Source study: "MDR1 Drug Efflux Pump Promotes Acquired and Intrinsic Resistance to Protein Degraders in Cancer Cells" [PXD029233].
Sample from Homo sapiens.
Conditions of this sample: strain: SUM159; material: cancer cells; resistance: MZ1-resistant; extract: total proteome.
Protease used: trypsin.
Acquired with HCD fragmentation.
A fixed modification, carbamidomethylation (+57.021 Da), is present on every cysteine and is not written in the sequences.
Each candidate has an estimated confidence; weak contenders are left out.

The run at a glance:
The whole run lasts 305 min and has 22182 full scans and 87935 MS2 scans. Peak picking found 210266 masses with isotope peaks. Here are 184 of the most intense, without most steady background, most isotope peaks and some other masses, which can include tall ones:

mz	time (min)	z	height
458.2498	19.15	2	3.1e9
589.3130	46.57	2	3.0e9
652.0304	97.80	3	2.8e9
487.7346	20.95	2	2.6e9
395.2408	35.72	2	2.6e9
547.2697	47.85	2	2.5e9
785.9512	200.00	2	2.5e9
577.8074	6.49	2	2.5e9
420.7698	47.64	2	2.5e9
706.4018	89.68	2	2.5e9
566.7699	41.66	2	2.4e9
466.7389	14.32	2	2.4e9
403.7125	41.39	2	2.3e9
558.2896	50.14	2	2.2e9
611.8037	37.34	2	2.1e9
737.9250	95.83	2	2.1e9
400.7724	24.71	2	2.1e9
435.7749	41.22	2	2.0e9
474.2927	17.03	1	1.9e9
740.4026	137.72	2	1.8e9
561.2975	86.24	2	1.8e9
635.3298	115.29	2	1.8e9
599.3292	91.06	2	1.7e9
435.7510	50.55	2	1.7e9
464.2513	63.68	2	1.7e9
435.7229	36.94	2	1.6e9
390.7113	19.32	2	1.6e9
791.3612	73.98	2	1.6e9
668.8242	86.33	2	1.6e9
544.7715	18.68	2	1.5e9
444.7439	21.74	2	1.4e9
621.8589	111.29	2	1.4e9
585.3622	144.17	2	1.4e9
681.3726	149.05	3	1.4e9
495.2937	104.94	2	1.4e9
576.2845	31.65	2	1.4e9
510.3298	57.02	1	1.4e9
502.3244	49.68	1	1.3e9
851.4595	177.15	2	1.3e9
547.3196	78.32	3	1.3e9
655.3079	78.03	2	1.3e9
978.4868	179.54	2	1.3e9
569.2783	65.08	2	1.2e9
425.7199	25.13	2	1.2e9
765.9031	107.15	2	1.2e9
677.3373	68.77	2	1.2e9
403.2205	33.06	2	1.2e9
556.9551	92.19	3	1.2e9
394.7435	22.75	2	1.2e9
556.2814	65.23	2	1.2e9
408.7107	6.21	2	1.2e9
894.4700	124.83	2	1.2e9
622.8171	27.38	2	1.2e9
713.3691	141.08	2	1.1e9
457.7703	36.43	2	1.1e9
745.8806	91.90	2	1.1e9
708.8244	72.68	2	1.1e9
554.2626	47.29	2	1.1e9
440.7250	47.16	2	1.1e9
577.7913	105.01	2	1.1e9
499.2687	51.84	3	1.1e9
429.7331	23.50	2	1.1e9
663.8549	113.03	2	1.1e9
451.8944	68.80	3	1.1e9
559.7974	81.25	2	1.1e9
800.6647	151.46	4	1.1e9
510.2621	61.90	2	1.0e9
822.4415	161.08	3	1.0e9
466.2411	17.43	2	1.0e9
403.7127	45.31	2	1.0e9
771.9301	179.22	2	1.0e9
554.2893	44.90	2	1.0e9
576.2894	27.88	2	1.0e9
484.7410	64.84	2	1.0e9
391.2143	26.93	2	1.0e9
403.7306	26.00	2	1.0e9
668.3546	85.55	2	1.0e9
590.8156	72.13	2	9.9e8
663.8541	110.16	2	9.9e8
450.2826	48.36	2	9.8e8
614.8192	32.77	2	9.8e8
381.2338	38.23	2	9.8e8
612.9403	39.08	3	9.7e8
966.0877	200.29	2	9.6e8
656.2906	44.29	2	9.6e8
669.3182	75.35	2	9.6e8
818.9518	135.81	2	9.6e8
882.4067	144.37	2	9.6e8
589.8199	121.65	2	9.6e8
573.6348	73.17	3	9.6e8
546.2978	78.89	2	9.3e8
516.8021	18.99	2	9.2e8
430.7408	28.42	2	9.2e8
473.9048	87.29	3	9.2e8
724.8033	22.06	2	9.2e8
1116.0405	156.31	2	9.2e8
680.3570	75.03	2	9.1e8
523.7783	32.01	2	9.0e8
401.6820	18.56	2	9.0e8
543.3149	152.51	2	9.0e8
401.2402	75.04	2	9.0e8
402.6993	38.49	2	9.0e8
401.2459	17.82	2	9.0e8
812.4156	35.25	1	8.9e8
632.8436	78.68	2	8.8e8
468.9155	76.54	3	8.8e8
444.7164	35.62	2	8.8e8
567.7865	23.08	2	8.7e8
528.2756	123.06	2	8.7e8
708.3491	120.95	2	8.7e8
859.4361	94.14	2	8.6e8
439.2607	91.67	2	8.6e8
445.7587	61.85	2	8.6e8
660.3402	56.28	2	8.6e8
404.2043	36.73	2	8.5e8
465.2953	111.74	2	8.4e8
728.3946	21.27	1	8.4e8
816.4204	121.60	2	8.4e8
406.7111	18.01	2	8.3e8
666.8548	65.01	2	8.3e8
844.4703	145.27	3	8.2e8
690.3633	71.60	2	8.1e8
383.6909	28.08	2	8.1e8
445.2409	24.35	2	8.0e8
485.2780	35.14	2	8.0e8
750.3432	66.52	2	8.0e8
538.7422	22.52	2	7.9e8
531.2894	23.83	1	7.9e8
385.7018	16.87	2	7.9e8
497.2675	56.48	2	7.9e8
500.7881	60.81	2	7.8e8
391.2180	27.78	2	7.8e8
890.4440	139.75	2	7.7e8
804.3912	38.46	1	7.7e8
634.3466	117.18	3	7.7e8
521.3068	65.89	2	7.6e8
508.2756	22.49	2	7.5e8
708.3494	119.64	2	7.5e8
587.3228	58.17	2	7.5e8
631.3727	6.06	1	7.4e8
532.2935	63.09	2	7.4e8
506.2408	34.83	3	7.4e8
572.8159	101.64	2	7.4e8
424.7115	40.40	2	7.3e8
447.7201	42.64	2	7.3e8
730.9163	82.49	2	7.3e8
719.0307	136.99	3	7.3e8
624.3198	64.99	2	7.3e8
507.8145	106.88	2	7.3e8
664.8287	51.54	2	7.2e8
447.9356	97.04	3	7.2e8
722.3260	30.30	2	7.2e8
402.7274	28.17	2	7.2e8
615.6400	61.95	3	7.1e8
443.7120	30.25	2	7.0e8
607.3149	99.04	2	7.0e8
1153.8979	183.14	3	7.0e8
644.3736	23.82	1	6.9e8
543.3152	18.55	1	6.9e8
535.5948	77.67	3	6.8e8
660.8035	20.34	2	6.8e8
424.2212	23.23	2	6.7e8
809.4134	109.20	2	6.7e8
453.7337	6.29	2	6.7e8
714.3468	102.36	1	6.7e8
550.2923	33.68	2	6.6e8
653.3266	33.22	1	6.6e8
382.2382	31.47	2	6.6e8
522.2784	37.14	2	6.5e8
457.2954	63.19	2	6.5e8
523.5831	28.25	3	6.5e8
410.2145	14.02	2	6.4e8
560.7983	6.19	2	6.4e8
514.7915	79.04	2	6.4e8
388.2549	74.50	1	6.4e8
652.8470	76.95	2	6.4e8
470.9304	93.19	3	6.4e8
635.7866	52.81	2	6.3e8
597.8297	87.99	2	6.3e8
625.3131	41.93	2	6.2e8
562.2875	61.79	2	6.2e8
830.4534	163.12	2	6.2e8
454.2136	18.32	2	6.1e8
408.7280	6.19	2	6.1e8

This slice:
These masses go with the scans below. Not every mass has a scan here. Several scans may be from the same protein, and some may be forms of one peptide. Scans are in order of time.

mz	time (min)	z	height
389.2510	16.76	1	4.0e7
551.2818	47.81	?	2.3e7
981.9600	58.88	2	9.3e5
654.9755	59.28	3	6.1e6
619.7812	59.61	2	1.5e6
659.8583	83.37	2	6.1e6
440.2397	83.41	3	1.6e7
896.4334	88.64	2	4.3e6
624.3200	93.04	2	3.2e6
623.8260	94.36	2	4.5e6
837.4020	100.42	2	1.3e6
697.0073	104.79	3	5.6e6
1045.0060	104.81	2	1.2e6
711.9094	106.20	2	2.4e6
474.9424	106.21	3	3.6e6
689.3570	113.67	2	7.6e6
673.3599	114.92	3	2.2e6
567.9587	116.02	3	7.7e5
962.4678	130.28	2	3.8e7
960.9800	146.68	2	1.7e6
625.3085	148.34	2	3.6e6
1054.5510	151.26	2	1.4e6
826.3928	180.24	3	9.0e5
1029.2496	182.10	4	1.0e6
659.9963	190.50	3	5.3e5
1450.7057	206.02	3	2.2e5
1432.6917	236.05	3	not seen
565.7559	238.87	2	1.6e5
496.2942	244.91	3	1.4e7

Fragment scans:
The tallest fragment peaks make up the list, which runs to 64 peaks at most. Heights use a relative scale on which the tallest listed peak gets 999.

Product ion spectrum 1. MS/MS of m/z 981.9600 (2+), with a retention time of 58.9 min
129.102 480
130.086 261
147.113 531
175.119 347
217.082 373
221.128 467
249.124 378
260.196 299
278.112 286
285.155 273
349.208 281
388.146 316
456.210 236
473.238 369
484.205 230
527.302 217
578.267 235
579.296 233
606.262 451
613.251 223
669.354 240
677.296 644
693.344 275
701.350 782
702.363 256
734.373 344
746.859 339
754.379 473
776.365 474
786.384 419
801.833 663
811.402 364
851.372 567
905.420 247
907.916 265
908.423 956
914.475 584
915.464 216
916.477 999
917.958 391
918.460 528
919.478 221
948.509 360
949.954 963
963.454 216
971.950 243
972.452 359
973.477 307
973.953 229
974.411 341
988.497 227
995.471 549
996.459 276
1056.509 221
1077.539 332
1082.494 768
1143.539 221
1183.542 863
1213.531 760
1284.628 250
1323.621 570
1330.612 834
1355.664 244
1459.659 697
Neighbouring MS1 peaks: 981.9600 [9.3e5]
Best hit: YNNPAM[Oxidation]LHNIDQEM[Oxidation]LK
P(correct): 90%
Peak identities: 147.113 y1 | 260.196 y2 | 1143.539 y9 | 786.384 y13 2+ | 278.112 b2 | 129.102 y1-H2O | 130.086 y1-NH3 | 754.379 y13-CH4SO 2+ | 949.954 p-CH4SO 2+
Probable second peptide in the scan: SENGLEFTSSGSANTETTK/2 at m/z 980.44, with 217.082 b2 | 349.208 y3 | 388.146 b4 | 579.296 y5 | 693.344 y6 | 1082.494 y11 | 1183.542 y12 | 1330.612 y13 | 1459.659 y14

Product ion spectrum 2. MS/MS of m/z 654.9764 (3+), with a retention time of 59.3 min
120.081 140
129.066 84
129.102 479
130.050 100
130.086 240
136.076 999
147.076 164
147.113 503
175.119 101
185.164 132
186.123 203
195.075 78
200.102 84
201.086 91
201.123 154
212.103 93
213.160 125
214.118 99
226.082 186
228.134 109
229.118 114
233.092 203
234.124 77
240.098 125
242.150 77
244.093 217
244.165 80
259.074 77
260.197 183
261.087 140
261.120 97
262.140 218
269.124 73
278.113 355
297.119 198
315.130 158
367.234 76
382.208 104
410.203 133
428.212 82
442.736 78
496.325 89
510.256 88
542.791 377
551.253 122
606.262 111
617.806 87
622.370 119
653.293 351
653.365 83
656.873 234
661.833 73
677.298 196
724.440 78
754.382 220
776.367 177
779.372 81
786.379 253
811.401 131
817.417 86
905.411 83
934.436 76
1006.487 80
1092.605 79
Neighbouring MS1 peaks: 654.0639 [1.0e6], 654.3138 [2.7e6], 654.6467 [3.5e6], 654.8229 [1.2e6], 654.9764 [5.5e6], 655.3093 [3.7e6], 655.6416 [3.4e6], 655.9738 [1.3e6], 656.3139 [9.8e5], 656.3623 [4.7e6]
Same neutral mass as scan 1, in a different charge state and at about the same time. Recurring here: that scan's b2, y1, y2 and y13 2+.
Best hit: YNNPAM[Oxidation]LHNIDQEM[Oxidation]LK
P(correct): 90%
Peak identities: 147.113 y1 | 260.197 y2 | 1006.487 y8 | 786.379 y13 2+ | 278.113 b2 | 129.102 y1-H2O | 130.086 y1-NH3 | 754.382 y13-CH4SO 2+ | 261.087 b2-NH3 | 136.076 imm(Y)

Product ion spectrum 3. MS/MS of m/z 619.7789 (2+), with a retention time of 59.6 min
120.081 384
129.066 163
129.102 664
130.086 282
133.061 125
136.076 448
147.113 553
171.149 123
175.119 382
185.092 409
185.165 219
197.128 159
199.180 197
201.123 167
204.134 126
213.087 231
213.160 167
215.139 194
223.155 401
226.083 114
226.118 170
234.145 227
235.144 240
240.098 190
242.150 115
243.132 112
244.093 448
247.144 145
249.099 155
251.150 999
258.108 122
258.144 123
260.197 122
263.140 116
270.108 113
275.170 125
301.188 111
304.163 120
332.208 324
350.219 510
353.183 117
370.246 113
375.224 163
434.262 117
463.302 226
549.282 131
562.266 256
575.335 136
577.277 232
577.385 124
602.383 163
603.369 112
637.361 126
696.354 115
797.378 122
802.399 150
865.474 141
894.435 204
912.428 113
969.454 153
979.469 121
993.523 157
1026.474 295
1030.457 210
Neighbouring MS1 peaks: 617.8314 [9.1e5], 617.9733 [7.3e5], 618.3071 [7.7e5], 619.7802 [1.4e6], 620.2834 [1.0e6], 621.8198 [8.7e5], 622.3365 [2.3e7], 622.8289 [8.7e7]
Best hit: DPGGSEFDSISK
P(correct): 99%
Peak identities: 147.113 y1 | 234.145 y2 | 434.262 y4 | 549.282 y5 | 696.354 y6 | 912.428 y8 | 969.454 y9 | 1026.474 y10 | 562.266 y11 2+ | 213.087 b2 | 270.108 b3 | 129.102 y1-H2O | 130.086 y1-NH3 | 185.092 a2 | 120.081 imm(F)

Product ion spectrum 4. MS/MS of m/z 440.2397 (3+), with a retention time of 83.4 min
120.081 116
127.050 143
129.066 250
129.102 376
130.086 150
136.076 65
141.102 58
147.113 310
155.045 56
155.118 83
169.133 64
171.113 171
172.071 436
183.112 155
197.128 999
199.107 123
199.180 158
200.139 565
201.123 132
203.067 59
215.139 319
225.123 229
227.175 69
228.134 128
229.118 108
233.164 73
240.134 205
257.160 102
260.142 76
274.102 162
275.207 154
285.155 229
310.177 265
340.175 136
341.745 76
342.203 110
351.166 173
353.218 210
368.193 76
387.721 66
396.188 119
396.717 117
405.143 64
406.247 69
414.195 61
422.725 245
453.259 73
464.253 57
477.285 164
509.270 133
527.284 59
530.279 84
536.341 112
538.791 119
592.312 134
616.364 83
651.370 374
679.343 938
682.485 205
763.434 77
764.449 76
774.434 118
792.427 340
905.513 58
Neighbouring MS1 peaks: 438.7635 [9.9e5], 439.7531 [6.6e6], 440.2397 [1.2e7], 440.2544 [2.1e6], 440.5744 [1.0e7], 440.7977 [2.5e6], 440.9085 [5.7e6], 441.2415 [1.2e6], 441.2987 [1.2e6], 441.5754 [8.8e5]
Best hit: EIGNIISDAMKK
P(correct): 99%
Peak identities: 147.113 y1 | 275.207 y2 | 406.247 y3 | 477.285 y4 | 592.312 y5 | 679.343 y6 | 340.175 y6 2+ | 792.427 y7 | 396.717 y7 2+ | 905.513 y8 | 453.259 y8 2+ | 538.791 y10 2+ | 414.195 b4 | 527.284 b5 | 129.102 y1-H2O | 130.086 y1-NH3 | 530.279 y10-NH3 2+ | 225.123 b2-H2O | 396.188 b4-H2O | 509.270 b5-H2O | 215.139 a2 | 274.102 int. SDA | 285.155 int. IGN | 405.143 int. SDAM

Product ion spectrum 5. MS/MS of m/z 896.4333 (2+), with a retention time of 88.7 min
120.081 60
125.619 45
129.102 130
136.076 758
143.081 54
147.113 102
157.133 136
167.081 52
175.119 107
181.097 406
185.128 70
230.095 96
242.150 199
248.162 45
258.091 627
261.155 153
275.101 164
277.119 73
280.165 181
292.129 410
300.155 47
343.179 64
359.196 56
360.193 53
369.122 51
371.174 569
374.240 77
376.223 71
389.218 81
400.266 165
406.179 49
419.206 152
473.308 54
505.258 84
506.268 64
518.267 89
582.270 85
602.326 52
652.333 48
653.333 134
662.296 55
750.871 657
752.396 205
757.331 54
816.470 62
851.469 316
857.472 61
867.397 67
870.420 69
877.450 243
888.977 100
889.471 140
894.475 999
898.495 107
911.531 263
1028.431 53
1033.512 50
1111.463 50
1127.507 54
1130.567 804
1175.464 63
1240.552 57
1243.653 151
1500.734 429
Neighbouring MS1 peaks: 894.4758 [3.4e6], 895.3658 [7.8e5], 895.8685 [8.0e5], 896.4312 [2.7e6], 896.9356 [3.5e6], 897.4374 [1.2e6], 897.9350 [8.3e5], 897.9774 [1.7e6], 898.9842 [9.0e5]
Best hit: YQPCLPSTQEDVINK
P(correct): 99%
Peak identities: 147.113 y1 | 261.155 y2 | 374.240 y3 | 473.308 y4 | 1033.512 y9 | 1130.567 y10 | 1243.653 y11 | 1500.734 y13 | 750.871 y13 2+ | 292.129 b2 | 662.296 b5 | 129.102 y1-H2O | 275.101 b2-NH3 | 371.174 b3-H2O | 230.095 int. PC-CO | 258.091 int. PC | 136.076 imm(Y)

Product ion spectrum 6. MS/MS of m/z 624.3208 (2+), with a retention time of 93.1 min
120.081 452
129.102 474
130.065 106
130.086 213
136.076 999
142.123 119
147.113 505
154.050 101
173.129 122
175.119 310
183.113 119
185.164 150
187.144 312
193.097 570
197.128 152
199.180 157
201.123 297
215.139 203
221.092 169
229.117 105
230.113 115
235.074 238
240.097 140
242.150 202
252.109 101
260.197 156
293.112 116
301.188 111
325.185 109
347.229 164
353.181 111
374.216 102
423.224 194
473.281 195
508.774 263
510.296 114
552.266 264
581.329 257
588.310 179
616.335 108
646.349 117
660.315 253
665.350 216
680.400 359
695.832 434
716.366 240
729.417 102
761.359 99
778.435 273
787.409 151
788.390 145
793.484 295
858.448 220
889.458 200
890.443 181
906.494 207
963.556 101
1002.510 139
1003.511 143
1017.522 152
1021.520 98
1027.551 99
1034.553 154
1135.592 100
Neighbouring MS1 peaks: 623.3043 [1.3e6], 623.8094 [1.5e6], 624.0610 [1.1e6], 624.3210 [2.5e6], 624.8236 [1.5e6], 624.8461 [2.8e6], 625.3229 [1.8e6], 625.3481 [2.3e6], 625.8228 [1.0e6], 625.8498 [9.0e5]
Best hit: GYSM[Oxidation]IVAYSLK
P(correct): 99%
Peak identities: 147.113 y1 | 260.197 y2 | 347.229 y3 | 510.296 y4 | 581.329 y5 | 680.400 y6 | 793.484 y7 | 1027.551 y9 | 221.092 b2 | 129.102 y1-H2O | 130.086 y1-NH3 | 963.556 y9-CH4SO | 193.097 a2 | 136.076 imm(Y)
Probable second peptide in the scan: LTQQLIEFEK/2 at m/z 624.85, with 215.139 b2 | 423.224 y3 | 552.266 y4 | 665.350 y5 | 778.435 y6 | 906.494 y7 | 1034.553 y8 | 1135.592 y9

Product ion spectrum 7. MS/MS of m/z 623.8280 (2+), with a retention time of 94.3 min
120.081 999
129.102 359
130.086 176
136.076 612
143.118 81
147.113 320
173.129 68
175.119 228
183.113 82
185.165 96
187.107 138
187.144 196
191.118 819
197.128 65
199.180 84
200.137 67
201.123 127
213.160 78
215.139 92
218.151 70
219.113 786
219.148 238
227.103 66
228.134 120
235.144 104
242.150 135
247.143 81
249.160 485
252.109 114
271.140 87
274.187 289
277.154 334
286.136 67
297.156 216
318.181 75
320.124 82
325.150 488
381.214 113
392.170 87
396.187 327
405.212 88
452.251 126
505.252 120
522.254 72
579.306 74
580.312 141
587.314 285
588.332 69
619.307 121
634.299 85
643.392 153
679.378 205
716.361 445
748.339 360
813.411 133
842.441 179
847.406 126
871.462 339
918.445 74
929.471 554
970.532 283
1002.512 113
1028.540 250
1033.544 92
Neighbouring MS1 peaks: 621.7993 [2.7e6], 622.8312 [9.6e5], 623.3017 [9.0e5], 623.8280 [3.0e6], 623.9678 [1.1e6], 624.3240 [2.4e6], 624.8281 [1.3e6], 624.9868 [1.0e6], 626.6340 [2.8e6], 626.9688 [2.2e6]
Best hit: AFVSYVQAYAK
P(correct): 99%
Peak identities: 147.113 y1 | 218.151 y2 | 381.214 y3 | 452.251 y4 | 580.312 y5 | 679.378 y6 | 842.441 y7 | 929.471 y8 | 1028.540 y9 | 219.113 b2 | 318.181 b3 | 405.212 b4 | 129.102 y1-H2O | 130.086 y1-NH3 | 201.123 y2-NH3 | 579.306 y10-H2O 2+ | 191.118 a2 | 187.107 int. VS | 219.148 int. FV-CO | 228.134 int. VQ | 247.143 int. FV | 120.081 imm(F) | 136.076 imm(Y)

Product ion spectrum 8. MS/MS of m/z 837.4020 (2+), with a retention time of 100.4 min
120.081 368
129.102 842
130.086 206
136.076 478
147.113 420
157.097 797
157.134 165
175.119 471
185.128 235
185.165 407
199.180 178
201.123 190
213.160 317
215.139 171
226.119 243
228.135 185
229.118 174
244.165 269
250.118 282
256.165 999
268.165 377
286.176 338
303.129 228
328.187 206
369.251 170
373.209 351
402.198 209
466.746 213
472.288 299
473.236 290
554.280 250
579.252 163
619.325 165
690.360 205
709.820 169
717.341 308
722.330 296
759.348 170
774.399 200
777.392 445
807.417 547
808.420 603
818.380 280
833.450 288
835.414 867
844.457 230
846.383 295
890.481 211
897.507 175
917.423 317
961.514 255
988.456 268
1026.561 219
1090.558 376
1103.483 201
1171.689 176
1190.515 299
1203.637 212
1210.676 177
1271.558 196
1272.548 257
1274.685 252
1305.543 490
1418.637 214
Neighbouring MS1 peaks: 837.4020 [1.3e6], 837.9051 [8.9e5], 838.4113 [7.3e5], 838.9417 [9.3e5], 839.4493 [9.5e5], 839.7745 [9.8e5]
Best hit: [Carbamyl]-IVLDSDAAEYGGHQR
P(correct): 90%
Peak identities: 175.119 y1 | 554.280 y5 | 717.341 y6 | 846.383 y7 | 917.423 y8 | 988.456 y9 | 1103.483 y10 | 1190.515 y11 | 1305.543 y12 | 1418.637 y13 | 709.820 y13 2+ | 759.348 y14 2+ | 157.097 b1 | 256.165 b2 | 369.251 b3 | 129.102 a1 | 328.187 int. VLD | 136.076 imm(Y)

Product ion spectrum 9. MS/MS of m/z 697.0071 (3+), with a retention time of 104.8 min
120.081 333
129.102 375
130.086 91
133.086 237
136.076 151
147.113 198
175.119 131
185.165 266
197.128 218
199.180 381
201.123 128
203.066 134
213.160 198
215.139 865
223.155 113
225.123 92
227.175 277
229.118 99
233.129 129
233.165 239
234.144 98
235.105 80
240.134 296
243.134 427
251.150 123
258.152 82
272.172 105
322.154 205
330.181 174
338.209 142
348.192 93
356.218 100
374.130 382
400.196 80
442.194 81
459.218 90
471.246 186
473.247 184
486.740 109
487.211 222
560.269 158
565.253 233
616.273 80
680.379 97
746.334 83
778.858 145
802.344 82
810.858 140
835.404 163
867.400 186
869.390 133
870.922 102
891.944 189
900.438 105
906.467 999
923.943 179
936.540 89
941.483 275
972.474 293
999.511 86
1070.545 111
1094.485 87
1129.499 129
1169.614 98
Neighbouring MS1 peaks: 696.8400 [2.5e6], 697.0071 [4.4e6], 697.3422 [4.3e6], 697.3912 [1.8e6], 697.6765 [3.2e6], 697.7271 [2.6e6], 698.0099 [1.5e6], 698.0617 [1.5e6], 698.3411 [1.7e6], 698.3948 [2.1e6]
Best hit: EILLEM[Oxidation]IHSIQNSQDM[Oxidation]R
P(correct): 99%
Peak identities: 175.119 y1 | 322.154 y2 | 1094.485 y9 | 616.273 y10 2+ | 746.334 y12 2+ | 810.858 y13 2+ | 867.400 y14 2+ | 923.943 y15 2+ | 243.134 b2 | 356.218 b3 | 778.858 y13-CH4SO 2+ | 802.344 y13-NH3 2+ | 835.404 y14-CH4SO 2+ | 891.944 y15-CH4SO 2+ | 225.123 b2-H2O | 338.209 b3-H2O | 215.139 a2

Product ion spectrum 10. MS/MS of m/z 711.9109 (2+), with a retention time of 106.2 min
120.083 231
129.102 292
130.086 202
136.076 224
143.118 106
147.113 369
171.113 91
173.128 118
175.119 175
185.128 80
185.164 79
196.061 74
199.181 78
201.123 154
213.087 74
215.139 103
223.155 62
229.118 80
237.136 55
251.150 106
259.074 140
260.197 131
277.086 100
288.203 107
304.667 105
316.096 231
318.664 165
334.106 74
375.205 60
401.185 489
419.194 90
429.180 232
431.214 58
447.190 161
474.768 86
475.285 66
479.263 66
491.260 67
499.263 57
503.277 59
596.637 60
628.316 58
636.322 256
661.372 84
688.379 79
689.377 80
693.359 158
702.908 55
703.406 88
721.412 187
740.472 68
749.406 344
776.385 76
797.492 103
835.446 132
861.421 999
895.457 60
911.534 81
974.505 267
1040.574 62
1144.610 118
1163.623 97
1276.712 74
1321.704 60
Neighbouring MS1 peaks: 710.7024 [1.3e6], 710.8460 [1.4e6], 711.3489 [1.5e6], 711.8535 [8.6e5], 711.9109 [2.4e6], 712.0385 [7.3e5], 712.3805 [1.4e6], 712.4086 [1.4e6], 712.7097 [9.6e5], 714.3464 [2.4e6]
Best hit: RSFTPVFLGSALK
P(correct): 99%
Peak identities: 147.113 y1 | 260.197 y2 | 475.285 y5 | 688.379 b6 | 835.446 b7 | 474.768 b8 2+ | 503.277 b9 2+ | 1163.623 b11 | 1276.712 b12 | 129.102 y1-H2O | 130.086 y1-NH3 | 702.908 p-H2O 2+ | 120.083 imm(F) | 703.406 p-H2O 2+ 13C
Probable second peptide in the scan: EM[Oxidation]GIIPSWGGTTR/2 at m/z 710.85, with 175.119 y1 | 277.086 b2 | 334.106 b3 | 447.190 b4 | 491.260 y5 | 861.421 y8 | 974.505 y9 | 1144.610 y11

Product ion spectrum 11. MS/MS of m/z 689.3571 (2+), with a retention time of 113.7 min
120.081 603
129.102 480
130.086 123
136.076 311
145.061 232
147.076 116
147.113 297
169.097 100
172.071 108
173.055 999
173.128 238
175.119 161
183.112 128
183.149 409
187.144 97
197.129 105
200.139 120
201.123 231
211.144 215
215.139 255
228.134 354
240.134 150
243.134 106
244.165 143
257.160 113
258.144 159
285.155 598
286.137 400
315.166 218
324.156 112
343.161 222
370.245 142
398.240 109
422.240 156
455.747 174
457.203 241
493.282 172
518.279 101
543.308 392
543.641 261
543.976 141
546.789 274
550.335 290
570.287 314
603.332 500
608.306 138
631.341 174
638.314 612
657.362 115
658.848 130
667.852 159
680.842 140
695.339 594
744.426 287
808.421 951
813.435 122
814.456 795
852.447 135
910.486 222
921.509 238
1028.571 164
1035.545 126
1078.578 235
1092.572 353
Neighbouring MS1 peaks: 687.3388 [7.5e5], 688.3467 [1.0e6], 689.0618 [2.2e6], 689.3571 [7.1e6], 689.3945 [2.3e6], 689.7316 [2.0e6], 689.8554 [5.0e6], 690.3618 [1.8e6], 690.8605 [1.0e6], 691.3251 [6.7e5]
Best hit: [Carbamyl]-EIGNIISDAM[Oxidation]KK
P(correct): 90%
Peak identities: 147.113 y1 | 422.240 y3 | 493.282 y4 | 608.306 y5 | 695.339 y6 | 808.421 y7 | 921.509 y8 | 1035.545 y9 | 518.279 y9 2+ | 1092.572 y10 | 546.789 y10 2+ | 603.332 y11 2+ | 173.055 b1 | 286.137 b2 | 343.161 b3 | 457.203 b4 | 570.287 b5 | 129.102 y1-H2O | 130.086 y1-NH3 | 631.341 y6-CH4SO | 744.426 y7-CH4SO | 1028.571 y10-CH4SO | 145.061 a1 | 258.144 a2 | 315.166 a3 | 680.842 p-NH3 2+ | 172.071 int. GN | 173.128 int. IS-CO | 183.112 int. IS-H2O | 200.139 int. NI-CO | 201.123 int. IS | 228.134 int. NI | 285.155 int. IGN | 398.240 int. IGNI

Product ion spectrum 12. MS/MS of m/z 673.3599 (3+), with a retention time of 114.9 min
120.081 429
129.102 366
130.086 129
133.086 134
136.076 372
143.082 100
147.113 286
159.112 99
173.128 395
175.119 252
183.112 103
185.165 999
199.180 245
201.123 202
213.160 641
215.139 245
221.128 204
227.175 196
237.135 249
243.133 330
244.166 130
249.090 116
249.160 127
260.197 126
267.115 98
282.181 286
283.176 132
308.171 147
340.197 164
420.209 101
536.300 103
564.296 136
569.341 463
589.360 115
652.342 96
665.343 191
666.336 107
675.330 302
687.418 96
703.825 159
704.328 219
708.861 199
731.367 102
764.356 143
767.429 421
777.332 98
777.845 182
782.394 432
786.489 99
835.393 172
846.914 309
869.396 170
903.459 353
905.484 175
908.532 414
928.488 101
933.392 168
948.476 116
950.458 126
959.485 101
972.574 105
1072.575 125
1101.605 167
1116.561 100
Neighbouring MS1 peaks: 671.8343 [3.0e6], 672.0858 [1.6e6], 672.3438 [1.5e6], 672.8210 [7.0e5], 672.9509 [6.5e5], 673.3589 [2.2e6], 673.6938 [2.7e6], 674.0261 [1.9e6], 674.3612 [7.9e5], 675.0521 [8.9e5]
Best hit: LVIEFSEEYPNKPPTVR
P(correct): 99%
Peak identities: 175.119 y1 | 569.341 y5 | 908.532 y8 | 536.300 y9 2+ | 665.343 y11 2+ | 708.861 y12 2+ | 782.394 y13 2+ | 846.914 y14 2+ | 903.459 y15 2+ | 213.160 b2 | 185.165 a2 | 340.197 int. PNK | 120.081 imm(F) | 136.076 imm(Y)

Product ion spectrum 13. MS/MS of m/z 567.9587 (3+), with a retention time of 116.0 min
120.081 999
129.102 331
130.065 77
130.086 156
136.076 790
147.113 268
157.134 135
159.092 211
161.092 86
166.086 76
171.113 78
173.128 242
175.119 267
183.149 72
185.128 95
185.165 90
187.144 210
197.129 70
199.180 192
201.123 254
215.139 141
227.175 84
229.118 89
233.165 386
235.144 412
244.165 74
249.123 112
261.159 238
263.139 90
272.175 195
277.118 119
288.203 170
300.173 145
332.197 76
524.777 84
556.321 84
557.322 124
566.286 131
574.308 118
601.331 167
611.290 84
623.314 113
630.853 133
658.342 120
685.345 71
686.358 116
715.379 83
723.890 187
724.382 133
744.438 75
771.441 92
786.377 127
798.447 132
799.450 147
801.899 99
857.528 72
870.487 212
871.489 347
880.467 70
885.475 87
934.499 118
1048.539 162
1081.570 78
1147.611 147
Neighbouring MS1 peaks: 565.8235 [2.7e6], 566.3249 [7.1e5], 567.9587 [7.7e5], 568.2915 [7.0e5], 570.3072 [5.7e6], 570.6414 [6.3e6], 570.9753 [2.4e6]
Best hit: VTDAPHFYGLPSLER
P(correct): 99%
Peak identities: 175.119 y1 | 601.331 y5 | 771.441 y7 | 934.499 y8 | 1081.570 y9 | 658.342 y11 2+ | 801.899 y14 2+ | 201.123 b2 | 685.345 y12-NH3 2+ | 173.128 a2 | 120.081 imm(F) | 136.076 imm(Y)

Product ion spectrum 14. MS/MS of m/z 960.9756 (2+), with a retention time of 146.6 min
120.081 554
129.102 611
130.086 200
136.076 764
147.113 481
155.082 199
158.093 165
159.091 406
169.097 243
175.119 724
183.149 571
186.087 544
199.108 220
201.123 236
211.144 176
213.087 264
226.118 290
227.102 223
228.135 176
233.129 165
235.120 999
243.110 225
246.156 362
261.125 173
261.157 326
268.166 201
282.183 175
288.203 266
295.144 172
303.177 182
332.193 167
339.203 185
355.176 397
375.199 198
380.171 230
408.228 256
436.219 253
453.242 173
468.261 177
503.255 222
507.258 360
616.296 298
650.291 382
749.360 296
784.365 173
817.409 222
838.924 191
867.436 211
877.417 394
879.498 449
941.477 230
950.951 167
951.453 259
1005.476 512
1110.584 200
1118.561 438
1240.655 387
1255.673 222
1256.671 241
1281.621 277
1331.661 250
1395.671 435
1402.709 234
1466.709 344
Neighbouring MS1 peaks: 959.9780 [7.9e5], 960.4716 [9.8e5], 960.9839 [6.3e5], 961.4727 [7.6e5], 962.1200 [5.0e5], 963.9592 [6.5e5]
Best hit: NAGPIANYLQQVM[Oxidation]QEAR with an M+2 precursor
P(correct): 99%
Peak identities: 175.119 y1 | 246.156 y2 | 375.199 y3 | 503.255 y4 | 650.291 y5 | 749.360 y6 | 877.417 y7 | 1005.476 y8 | 1118.561 y9 | 1281.621 y10 | 1395.671 y11 | 1466.709 y12 | 838.924 y14 2+ | 867.436 y15 2+ | 186.087 b2 | 243.110 b3 | 453.242 b5 | 941.477 y8-CH4SO | 1331.661 y11-CH4SO | 1402.709 y12-CH4SO | 436.219 b5-NH3 | 507.258 b6-NH3 | 784.365 b8-NH3 | 158.093 a2 | 951.453 p-NH3 2+ | 155.082 int. GP | 183.149 int. PI-CO | 211.144 int. PI | 226.118 int. AGP | 228.135 int. QV | 268.166 int. GPI | 282.183 int. PIA | 339.203 int. AGPI | 136.076 imm(Y)

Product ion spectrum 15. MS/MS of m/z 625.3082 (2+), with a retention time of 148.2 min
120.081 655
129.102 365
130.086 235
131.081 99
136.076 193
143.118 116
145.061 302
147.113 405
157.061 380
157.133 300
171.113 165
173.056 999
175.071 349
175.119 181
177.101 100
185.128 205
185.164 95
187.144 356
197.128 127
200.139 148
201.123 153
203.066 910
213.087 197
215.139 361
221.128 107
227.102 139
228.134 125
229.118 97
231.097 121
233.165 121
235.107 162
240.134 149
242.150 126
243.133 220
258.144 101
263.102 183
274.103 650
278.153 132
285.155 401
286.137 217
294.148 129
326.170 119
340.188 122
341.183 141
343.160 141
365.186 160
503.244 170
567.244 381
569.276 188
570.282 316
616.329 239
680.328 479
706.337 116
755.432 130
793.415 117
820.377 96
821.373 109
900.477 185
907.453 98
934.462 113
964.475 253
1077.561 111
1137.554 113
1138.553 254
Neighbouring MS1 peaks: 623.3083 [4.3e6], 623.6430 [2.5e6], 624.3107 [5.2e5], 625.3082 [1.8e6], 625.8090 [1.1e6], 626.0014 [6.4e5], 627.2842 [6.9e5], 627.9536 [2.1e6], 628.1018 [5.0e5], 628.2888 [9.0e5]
Relative to scan 11, the neutral mass is about 128.10 Da lighter. Recurring here: that scan's b1, b2, b3, b5 and y1. Shifted by that mass: scan 11's y3 to 294.148 (y2 here), y4 to 365.186 (y3 here), y6 to 567.244 (y5 here), y7 to 680.328 (y6 here), y8 to 793.415 (y7 here).
Best hit: [Carbamyl]-EIGNIISDAM[Oxidation]K
P(correct): 90%
Peak identities: 147.113 y1 | 294.148 y2 | 365.186 y3 | 567.244 y5 | 680.328 y6 | 793.415 y7 | 907.453 y8 | 964.475 y9 | 1077.561 y10 | 173.056 b1 | 286.137 b2 | 343.160 b3 | 570.282 b5 | 129.102 y1-H2O | 130.086 y1-NH3 | 503.244 y5-CH4SO | 616.329 y6-CH4SO | 900.477 y9-CH4SO | 145.061 a1 | 258.144 a2 | 274.103 int. SDA | 285.155 int. IGN

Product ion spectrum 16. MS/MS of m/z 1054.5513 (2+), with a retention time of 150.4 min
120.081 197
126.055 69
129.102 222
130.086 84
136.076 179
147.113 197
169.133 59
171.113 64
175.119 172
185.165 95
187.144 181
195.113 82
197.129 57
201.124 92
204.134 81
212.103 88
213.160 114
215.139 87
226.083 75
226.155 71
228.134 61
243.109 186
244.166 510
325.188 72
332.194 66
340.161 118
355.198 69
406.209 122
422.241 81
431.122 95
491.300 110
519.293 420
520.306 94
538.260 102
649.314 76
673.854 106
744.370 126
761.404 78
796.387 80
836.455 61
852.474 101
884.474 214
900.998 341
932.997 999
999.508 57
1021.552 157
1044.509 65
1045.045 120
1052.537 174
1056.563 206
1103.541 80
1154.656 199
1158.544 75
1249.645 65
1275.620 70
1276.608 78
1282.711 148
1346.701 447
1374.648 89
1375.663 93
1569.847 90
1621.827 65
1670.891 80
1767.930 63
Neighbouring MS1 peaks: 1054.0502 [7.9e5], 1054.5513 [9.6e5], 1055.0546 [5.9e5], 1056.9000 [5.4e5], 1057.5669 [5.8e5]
Best hit: QNPPPNLPPGSLVM[Oxidation]LYEPK with an M+1 precursor
P(correct): 90%
Peak identities: 147.113 y1 | 244.166 y2 | 796.387 y6 | 1249.645 y11 | 1346.701 y12 | 673.854 y12 2+ | 1670.891 y15 | 1767.930 y16 | 884.474 y16 2+ | 932.997 y17 2+ | 243.109 b2 | 340.161 b3 | 761.404 b7 | 129.102 y1-H2O | 130.086 y1-NH3 | 226.155 y2-H2O | 355.198 y3-H2O | 1282.711 y12-CH4SO | 852.474 y16-CH4SO 2+ | 900.998 y17-CH4SO 2+ | 226.083 b2-NH3 | 744.370 b7-NH3 | 1045.045 p-H2O 2+ | 185.165 int. LV-CO | 195.113 int. PP | 201.124 int. SL | 212.103 int. NP | 213.160 int. LV | 228.134 int. NL | 325.188 int. PNL | 406.209 int. NPPP | 422.241 int. PPNL | 519.293 int. PPPNL | 136.076 imm(Y)

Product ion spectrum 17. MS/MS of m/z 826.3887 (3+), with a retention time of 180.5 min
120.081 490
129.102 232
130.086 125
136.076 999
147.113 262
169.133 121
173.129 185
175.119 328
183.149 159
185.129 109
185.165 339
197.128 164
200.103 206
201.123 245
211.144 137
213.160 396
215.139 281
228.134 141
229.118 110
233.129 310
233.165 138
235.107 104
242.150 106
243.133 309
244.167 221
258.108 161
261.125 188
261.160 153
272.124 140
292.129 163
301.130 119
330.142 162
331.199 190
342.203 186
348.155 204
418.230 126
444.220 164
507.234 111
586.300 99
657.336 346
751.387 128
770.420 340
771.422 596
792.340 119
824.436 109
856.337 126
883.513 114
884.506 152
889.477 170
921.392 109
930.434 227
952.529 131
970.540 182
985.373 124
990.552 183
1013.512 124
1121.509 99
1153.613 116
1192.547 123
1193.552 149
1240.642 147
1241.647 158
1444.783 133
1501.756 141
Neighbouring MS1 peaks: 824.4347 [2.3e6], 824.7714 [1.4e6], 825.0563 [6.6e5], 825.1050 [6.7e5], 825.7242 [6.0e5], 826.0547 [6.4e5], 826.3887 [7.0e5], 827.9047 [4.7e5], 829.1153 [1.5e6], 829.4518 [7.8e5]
Best hit: none found

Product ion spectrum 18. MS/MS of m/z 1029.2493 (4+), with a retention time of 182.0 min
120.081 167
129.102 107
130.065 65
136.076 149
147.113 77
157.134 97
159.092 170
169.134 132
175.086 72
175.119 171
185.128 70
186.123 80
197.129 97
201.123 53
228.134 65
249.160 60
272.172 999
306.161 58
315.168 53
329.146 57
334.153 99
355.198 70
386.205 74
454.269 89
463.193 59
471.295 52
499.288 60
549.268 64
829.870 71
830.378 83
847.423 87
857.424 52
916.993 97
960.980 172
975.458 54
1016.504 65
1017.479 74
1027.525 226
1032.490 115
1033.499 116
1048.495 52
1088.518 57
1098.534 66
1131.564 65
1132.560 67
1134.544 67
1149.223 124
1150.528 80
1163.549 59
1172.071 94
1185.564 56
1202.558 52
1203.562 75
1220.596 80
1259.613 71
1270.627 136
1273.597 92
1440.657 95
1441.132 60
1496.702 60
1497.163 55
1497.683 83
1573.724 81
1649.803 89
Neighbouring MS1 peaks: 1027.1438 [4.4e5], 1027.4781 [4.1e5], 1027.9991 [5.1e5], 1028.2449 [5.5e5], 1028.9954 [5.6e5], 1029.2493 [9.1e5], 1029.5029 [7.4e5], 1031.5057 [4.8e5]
Best hit: YINFEHNVAGQWNPVFM[Oxidation]QPLPEEEIVIRDDQDPR with an M+2 precursor
P(correct): 85%
Peak identities: 175.119 y1 | 272.172 y2 | 960.980 y16 2+ | 1098.534 y18 2+ | 1172.071 y19 2+ | 1149.223 y29 3+ | 1017.479 b8 | 1088.518 b9 | 1273.597 b11 | 1573.724 b13 | 1016.504 y17-NH3 2+ | 1163.549 y19-NH3 2+ | 249.160 a2 | 169.134 int. PV-CO | 197.129 int. PV | 228.134 int. IN | 120.081 imm(F) | 136.076 imm(Y) | 159.092 imm(W)

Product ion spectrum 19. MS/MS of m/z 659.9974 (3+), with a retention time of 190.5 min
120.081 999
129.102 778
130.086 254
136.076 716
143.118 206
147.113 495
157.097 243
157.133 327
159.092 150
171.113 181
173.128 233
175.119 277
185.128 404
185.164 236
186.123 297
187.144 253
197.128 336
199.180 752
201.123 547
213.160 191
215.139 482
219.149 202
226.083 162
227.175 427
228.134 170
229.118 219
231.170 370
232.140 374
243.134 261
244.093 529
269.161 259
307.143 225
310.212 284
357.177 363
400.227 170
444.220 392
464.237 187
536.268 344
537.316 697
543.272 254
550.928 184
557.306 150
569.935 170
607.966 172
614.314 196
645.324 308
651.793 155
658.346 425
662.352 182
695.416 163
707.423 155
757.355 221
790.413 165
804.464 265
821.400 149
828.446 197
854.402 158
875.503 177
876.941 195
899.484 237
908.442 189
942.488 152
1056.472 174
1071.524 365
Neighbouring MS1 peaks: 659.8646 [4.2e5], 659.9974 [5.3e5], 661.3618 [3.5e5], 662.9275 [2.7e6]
Best hit: QLSAQGQM[Oxidation]TQLCELINK
P(correct): 60%
Also possible: LENGEIETIARFGSGPCK 15%
More than one sequence is compatible with the scan.
Peak identities (top candidate): 147.113 y1 | 400.227 b4 | 129.102 y1-H2O | 130.086 y1-NH3

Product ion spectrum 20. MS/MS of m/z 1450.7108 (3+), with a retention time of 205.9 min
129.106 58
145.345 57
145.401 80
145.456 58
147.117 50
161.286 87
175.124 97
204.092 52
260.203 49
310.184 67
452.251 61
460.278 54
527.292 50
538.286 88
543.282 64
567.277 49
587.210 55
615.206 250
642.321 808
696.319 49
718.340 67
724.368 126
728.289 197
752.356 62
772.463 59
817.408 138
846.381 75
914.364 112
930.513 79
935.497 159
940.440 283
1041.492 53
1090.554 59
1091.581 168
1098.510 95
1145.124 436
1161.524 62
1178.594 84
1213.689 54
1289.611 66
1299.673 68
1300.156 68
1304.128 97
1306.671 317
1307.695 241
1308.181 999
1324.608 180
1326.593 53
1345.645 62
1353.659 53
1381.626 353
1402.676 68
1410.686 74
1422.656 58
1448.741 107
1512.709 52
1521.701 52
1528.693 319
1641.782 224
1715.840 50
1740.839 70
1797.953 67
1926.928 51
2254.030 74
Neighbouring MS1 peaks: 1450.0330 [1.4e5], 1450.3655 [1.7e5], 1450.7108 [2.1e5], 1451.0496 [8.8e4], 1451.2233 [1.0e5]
Best hit: RLQEDPPVGVSGAPSENNIM[Oxidation]QWNAVIFGPEGTPFEDGTFK with an M+3 precursor
P(correct): 50%
Also possible: RLQEDPPVGVSGAPSENNIM[Oxidation]QWN[Deamidated]AVIFGPEGTPFEDGTFK with an M+2 precursor 20%; RLQEDPPVGVSGAPSEN[Deamidated]NIM[Oxidation]QWNAVIFGPEGTPFEDGTFK with an M+2 precursor 10%; RLQEDPPVGVSGAPSENN[Deamidated]IM[Oxidation]QWNAVIFGPEGTPFEDGTFK with an M+2 precursor 5%
The 1 Da shift has two readings: isotope or deamidation.
Peak identities (top candidate): 452.251 y4 | 567.277 y5 | 696.319 y6 | 940.440 y8 | 1041.492 y9 | 1098.510 y10 | 1324.608 y12 | 1381.626 y13 | 1528.693 y14 | 1641.782 y15 | 1740.839 y16 | 527.292 b4 | 642.321 b5 | 935.497 b8 | 1091.581 b10 | 1306.671 b13 | 1304.128 b24 2+ | 1353.659 b25 2+ | 1512.709 y27-NH3 2+ | 1715.840 b17-H2O

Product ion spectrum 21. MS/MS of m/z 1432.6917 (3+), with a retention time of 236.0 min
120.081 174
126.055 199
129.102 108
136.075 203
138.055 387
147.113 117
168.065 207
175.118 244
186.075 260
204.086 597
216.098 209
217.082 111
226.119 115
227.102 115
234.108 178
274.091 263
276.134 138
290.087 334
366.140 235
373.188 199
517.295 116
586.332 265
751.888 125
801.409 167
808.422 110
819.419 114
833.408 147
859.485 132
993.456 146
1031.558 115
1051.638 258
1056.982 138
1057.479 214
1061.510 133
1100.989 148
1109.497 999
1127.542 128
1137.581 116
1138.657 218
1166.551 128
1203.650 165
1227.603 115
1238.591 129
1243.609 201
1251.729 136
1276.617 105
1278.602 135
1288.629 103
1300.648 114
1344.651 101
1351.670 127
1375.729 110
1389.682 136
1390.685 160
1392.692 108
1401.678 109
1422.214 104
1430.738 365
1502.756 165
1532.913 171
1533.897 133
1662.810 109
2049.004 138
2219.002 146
Best hit: LALYEDGALDSLQLLSSSSLPGLGLEQDRQGPEESDEFQS with an M+2 precursor
P(correct): 60%
Peak identities: 234.108 y2 | 1109.497 y20 2+ | 833.408 b8 | 1061.510 b10 | 1389.682 b13 | 1502.756 b14 | 216.098 y2-H2O | 217.082 y2-NH3 | 1100.989 y20-NH3 2+ | 1243.609 b12-H2O | 120.081 imm(F) | 136.075 imm(Y) | 1390.685 b13 13C

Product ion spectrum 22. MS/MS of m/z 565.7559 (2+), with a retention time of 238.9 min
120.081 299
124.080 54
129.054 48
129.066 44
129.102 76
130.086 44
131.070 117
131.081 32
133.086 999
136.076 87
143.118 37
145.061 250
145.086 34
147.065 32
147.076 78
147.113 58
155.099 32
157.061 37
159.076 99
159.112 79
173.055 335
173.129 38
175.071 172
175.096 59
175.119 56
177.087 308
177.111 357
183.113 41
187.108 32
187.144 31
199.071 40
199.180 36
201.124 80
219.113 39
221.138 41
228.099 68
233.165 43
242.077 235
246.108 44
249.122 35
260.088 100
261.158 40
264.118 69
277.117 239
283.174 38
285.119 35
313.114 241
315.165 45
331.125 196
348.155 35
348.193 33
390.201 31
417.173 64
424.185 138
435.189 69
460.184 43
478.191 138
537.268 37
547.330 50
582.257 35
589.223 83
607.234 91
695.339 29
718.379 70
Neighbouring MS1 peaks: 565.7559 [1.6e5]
Best hit: [Carbamyl]-ESAFEFLSSA
P(correct): 90%
Peak identities: 177.087 y2 | 264.118 y3 | 173.055 b1 | 260.088 b2 | 331.125 b3 | 478.191 b4 | 607.234 b5 | 159.076 y2-H2O | 246.108 y3-H2O | 242.077 b2-H2O | 313.114 b3-H2O | 460.184 b4-H2O | 589.223 b5-H2O | 145.061 a1 | 348.155 int. AFE | 348.193 int. FLS | 390.201 int. EFL | 424.185 int. FEF | 435.189 int. SAFE | 537.268 int. FEFL | 120.081 imm(F)

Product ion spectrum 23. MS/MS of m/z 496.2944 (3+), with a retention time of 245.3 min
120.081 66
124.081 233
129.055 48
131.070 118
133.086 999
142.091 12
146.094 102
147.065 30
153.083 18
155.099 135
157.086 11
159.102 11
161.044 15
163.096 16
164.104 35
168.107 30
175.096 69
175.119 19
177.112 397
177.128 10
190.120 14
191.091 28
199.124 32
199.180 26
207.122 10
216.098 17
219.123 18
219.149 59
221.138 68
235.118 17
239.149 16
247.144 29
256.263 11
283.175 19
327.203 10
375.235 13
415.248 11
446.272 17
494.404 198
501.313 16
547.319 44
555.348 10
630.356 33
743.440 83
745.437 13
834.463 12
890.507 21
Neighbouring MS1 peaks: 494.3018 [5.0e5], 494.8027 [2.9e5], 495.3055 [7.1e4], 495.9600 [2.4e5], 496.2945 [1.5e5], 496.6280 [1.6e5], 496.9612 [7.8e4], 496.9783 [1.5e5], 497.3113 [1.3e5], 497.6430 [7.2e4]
Best hit: unknown

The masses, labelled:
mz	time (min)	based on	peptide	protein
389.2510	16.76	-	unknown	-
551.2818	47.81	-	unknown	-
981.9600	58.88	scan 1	YNNPAM[Oxidation]LHNIDQEM[Oxidation]LK	COPS3
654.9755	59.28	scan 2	YNNPAM[Oxidation]LHNIDQEM[Oxidation]LK	COPS3
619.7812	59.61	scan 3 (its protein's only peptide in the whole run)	DPGGSEFDSISK	ILRUN (rests on one peptide)
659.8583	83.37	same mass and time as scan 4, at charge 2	EIGNIISDAMKK	HSPD1
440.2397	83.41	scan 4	EIGNIISDAMKK	HSPD1
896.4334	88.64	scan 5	YQPCLPSTQEDVINK	GFM1
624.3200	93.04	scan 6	GYSM[Oxidation]IVAYSLK	SLFN5
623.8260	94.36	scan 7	AFVSYVQAYAK	DDX55
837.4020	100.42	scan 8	[Carbamyl]-IVLDSDAAEYGGHQR	GBE1
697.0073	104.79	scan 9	EILLEM[Oxidation]IHSIQNSQDM[Oxidation]R	BAG2
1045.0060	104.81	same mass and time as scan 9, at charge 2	EILLEM[Oxidation]IHSIQNSQDM[Oxidation]R	BAG2
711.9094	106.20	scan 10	RSFTPVFLGSALK	GFM1
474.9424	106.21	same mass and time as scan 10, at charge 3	RSFTPVFLGSALK	GFM1
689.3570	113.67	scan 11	[Carbamyl]-EIGNIISDAM[Oxidation]KK	HSPD1
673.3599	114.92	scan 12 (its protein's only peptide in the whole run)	LVIEFSEEYPNKPPTVR	UBE2B (rests on one peptide)
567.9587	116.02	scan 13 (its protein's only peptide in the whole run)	VTDAPHFYGLPSLER	RTTN (rests on one peptide)
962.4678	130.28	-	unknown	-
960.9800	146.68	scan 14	NAGPIANYLQQVM[Oxidation]QEAR with an M+2 precursor	SLFN5
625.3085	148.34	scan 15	[Carbamyl]-EIGNIISDAM[Oxidation]K	HSPD1
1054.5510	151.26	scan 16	QNPPPNLPPGSLVM[Oxidation]LYEPK with an M+1 precursor	SLFN5
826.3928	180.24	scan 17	unknown	-
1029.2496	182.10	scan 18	YINFEHNVAGQWNPVFM[Oxidation]QPLPEEEIVIRDDQDPR with an M+2 precursor	NUP160
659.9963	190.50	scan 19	QLSAQGQM[Oxidation]TQLCELINK (uncertain)	COPS3, if the peptide is right
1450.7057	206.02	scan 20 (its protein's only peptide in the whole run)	RLQEDPPVGVSGAPSENNIM[Oxidation]QWNAVIFGPEGTPFEDGTFK with an M+3 precursor (uncertain)	UBE2B (rests on one peptide)
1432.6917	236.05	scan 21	LALYEDGALDSLQLLSSSSLPGLGLEQDRQGPEESDEFQS with an M+2 precursor (uncertain)	IRAK1, if the peptide is right
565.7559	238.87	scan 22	[Carbamyl]-ESAFEFLSSA	MDH1
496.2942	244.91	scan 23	unknown	-

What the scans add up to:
- Scans 4, 11 and 15: 2 peptides of 60 kDa heat shock protein, mitochondrial (HSPD1, P10809). These scans cover residues 181-192 of its 573 residues.
- Scans 5 and 10: 2 peptides of Elongation factor G, mitochondrial (GFM1, Q96RP9). These scans cover residues 290-302 and 720-734 of its 751 residues.
- Scans 6, 14 and 16: 3 peptides of Schlafen family member 5 (SLFN5, Q08AF3). These scans cover residues 465-475 and 714-749 of its 891 residues.
- Scans 12 and 20: 2 peptides of Ubiquitin-conjugating enzyme E2 B (UBE2B, P63146). These scans cover residues 15-71 of its 152 residues.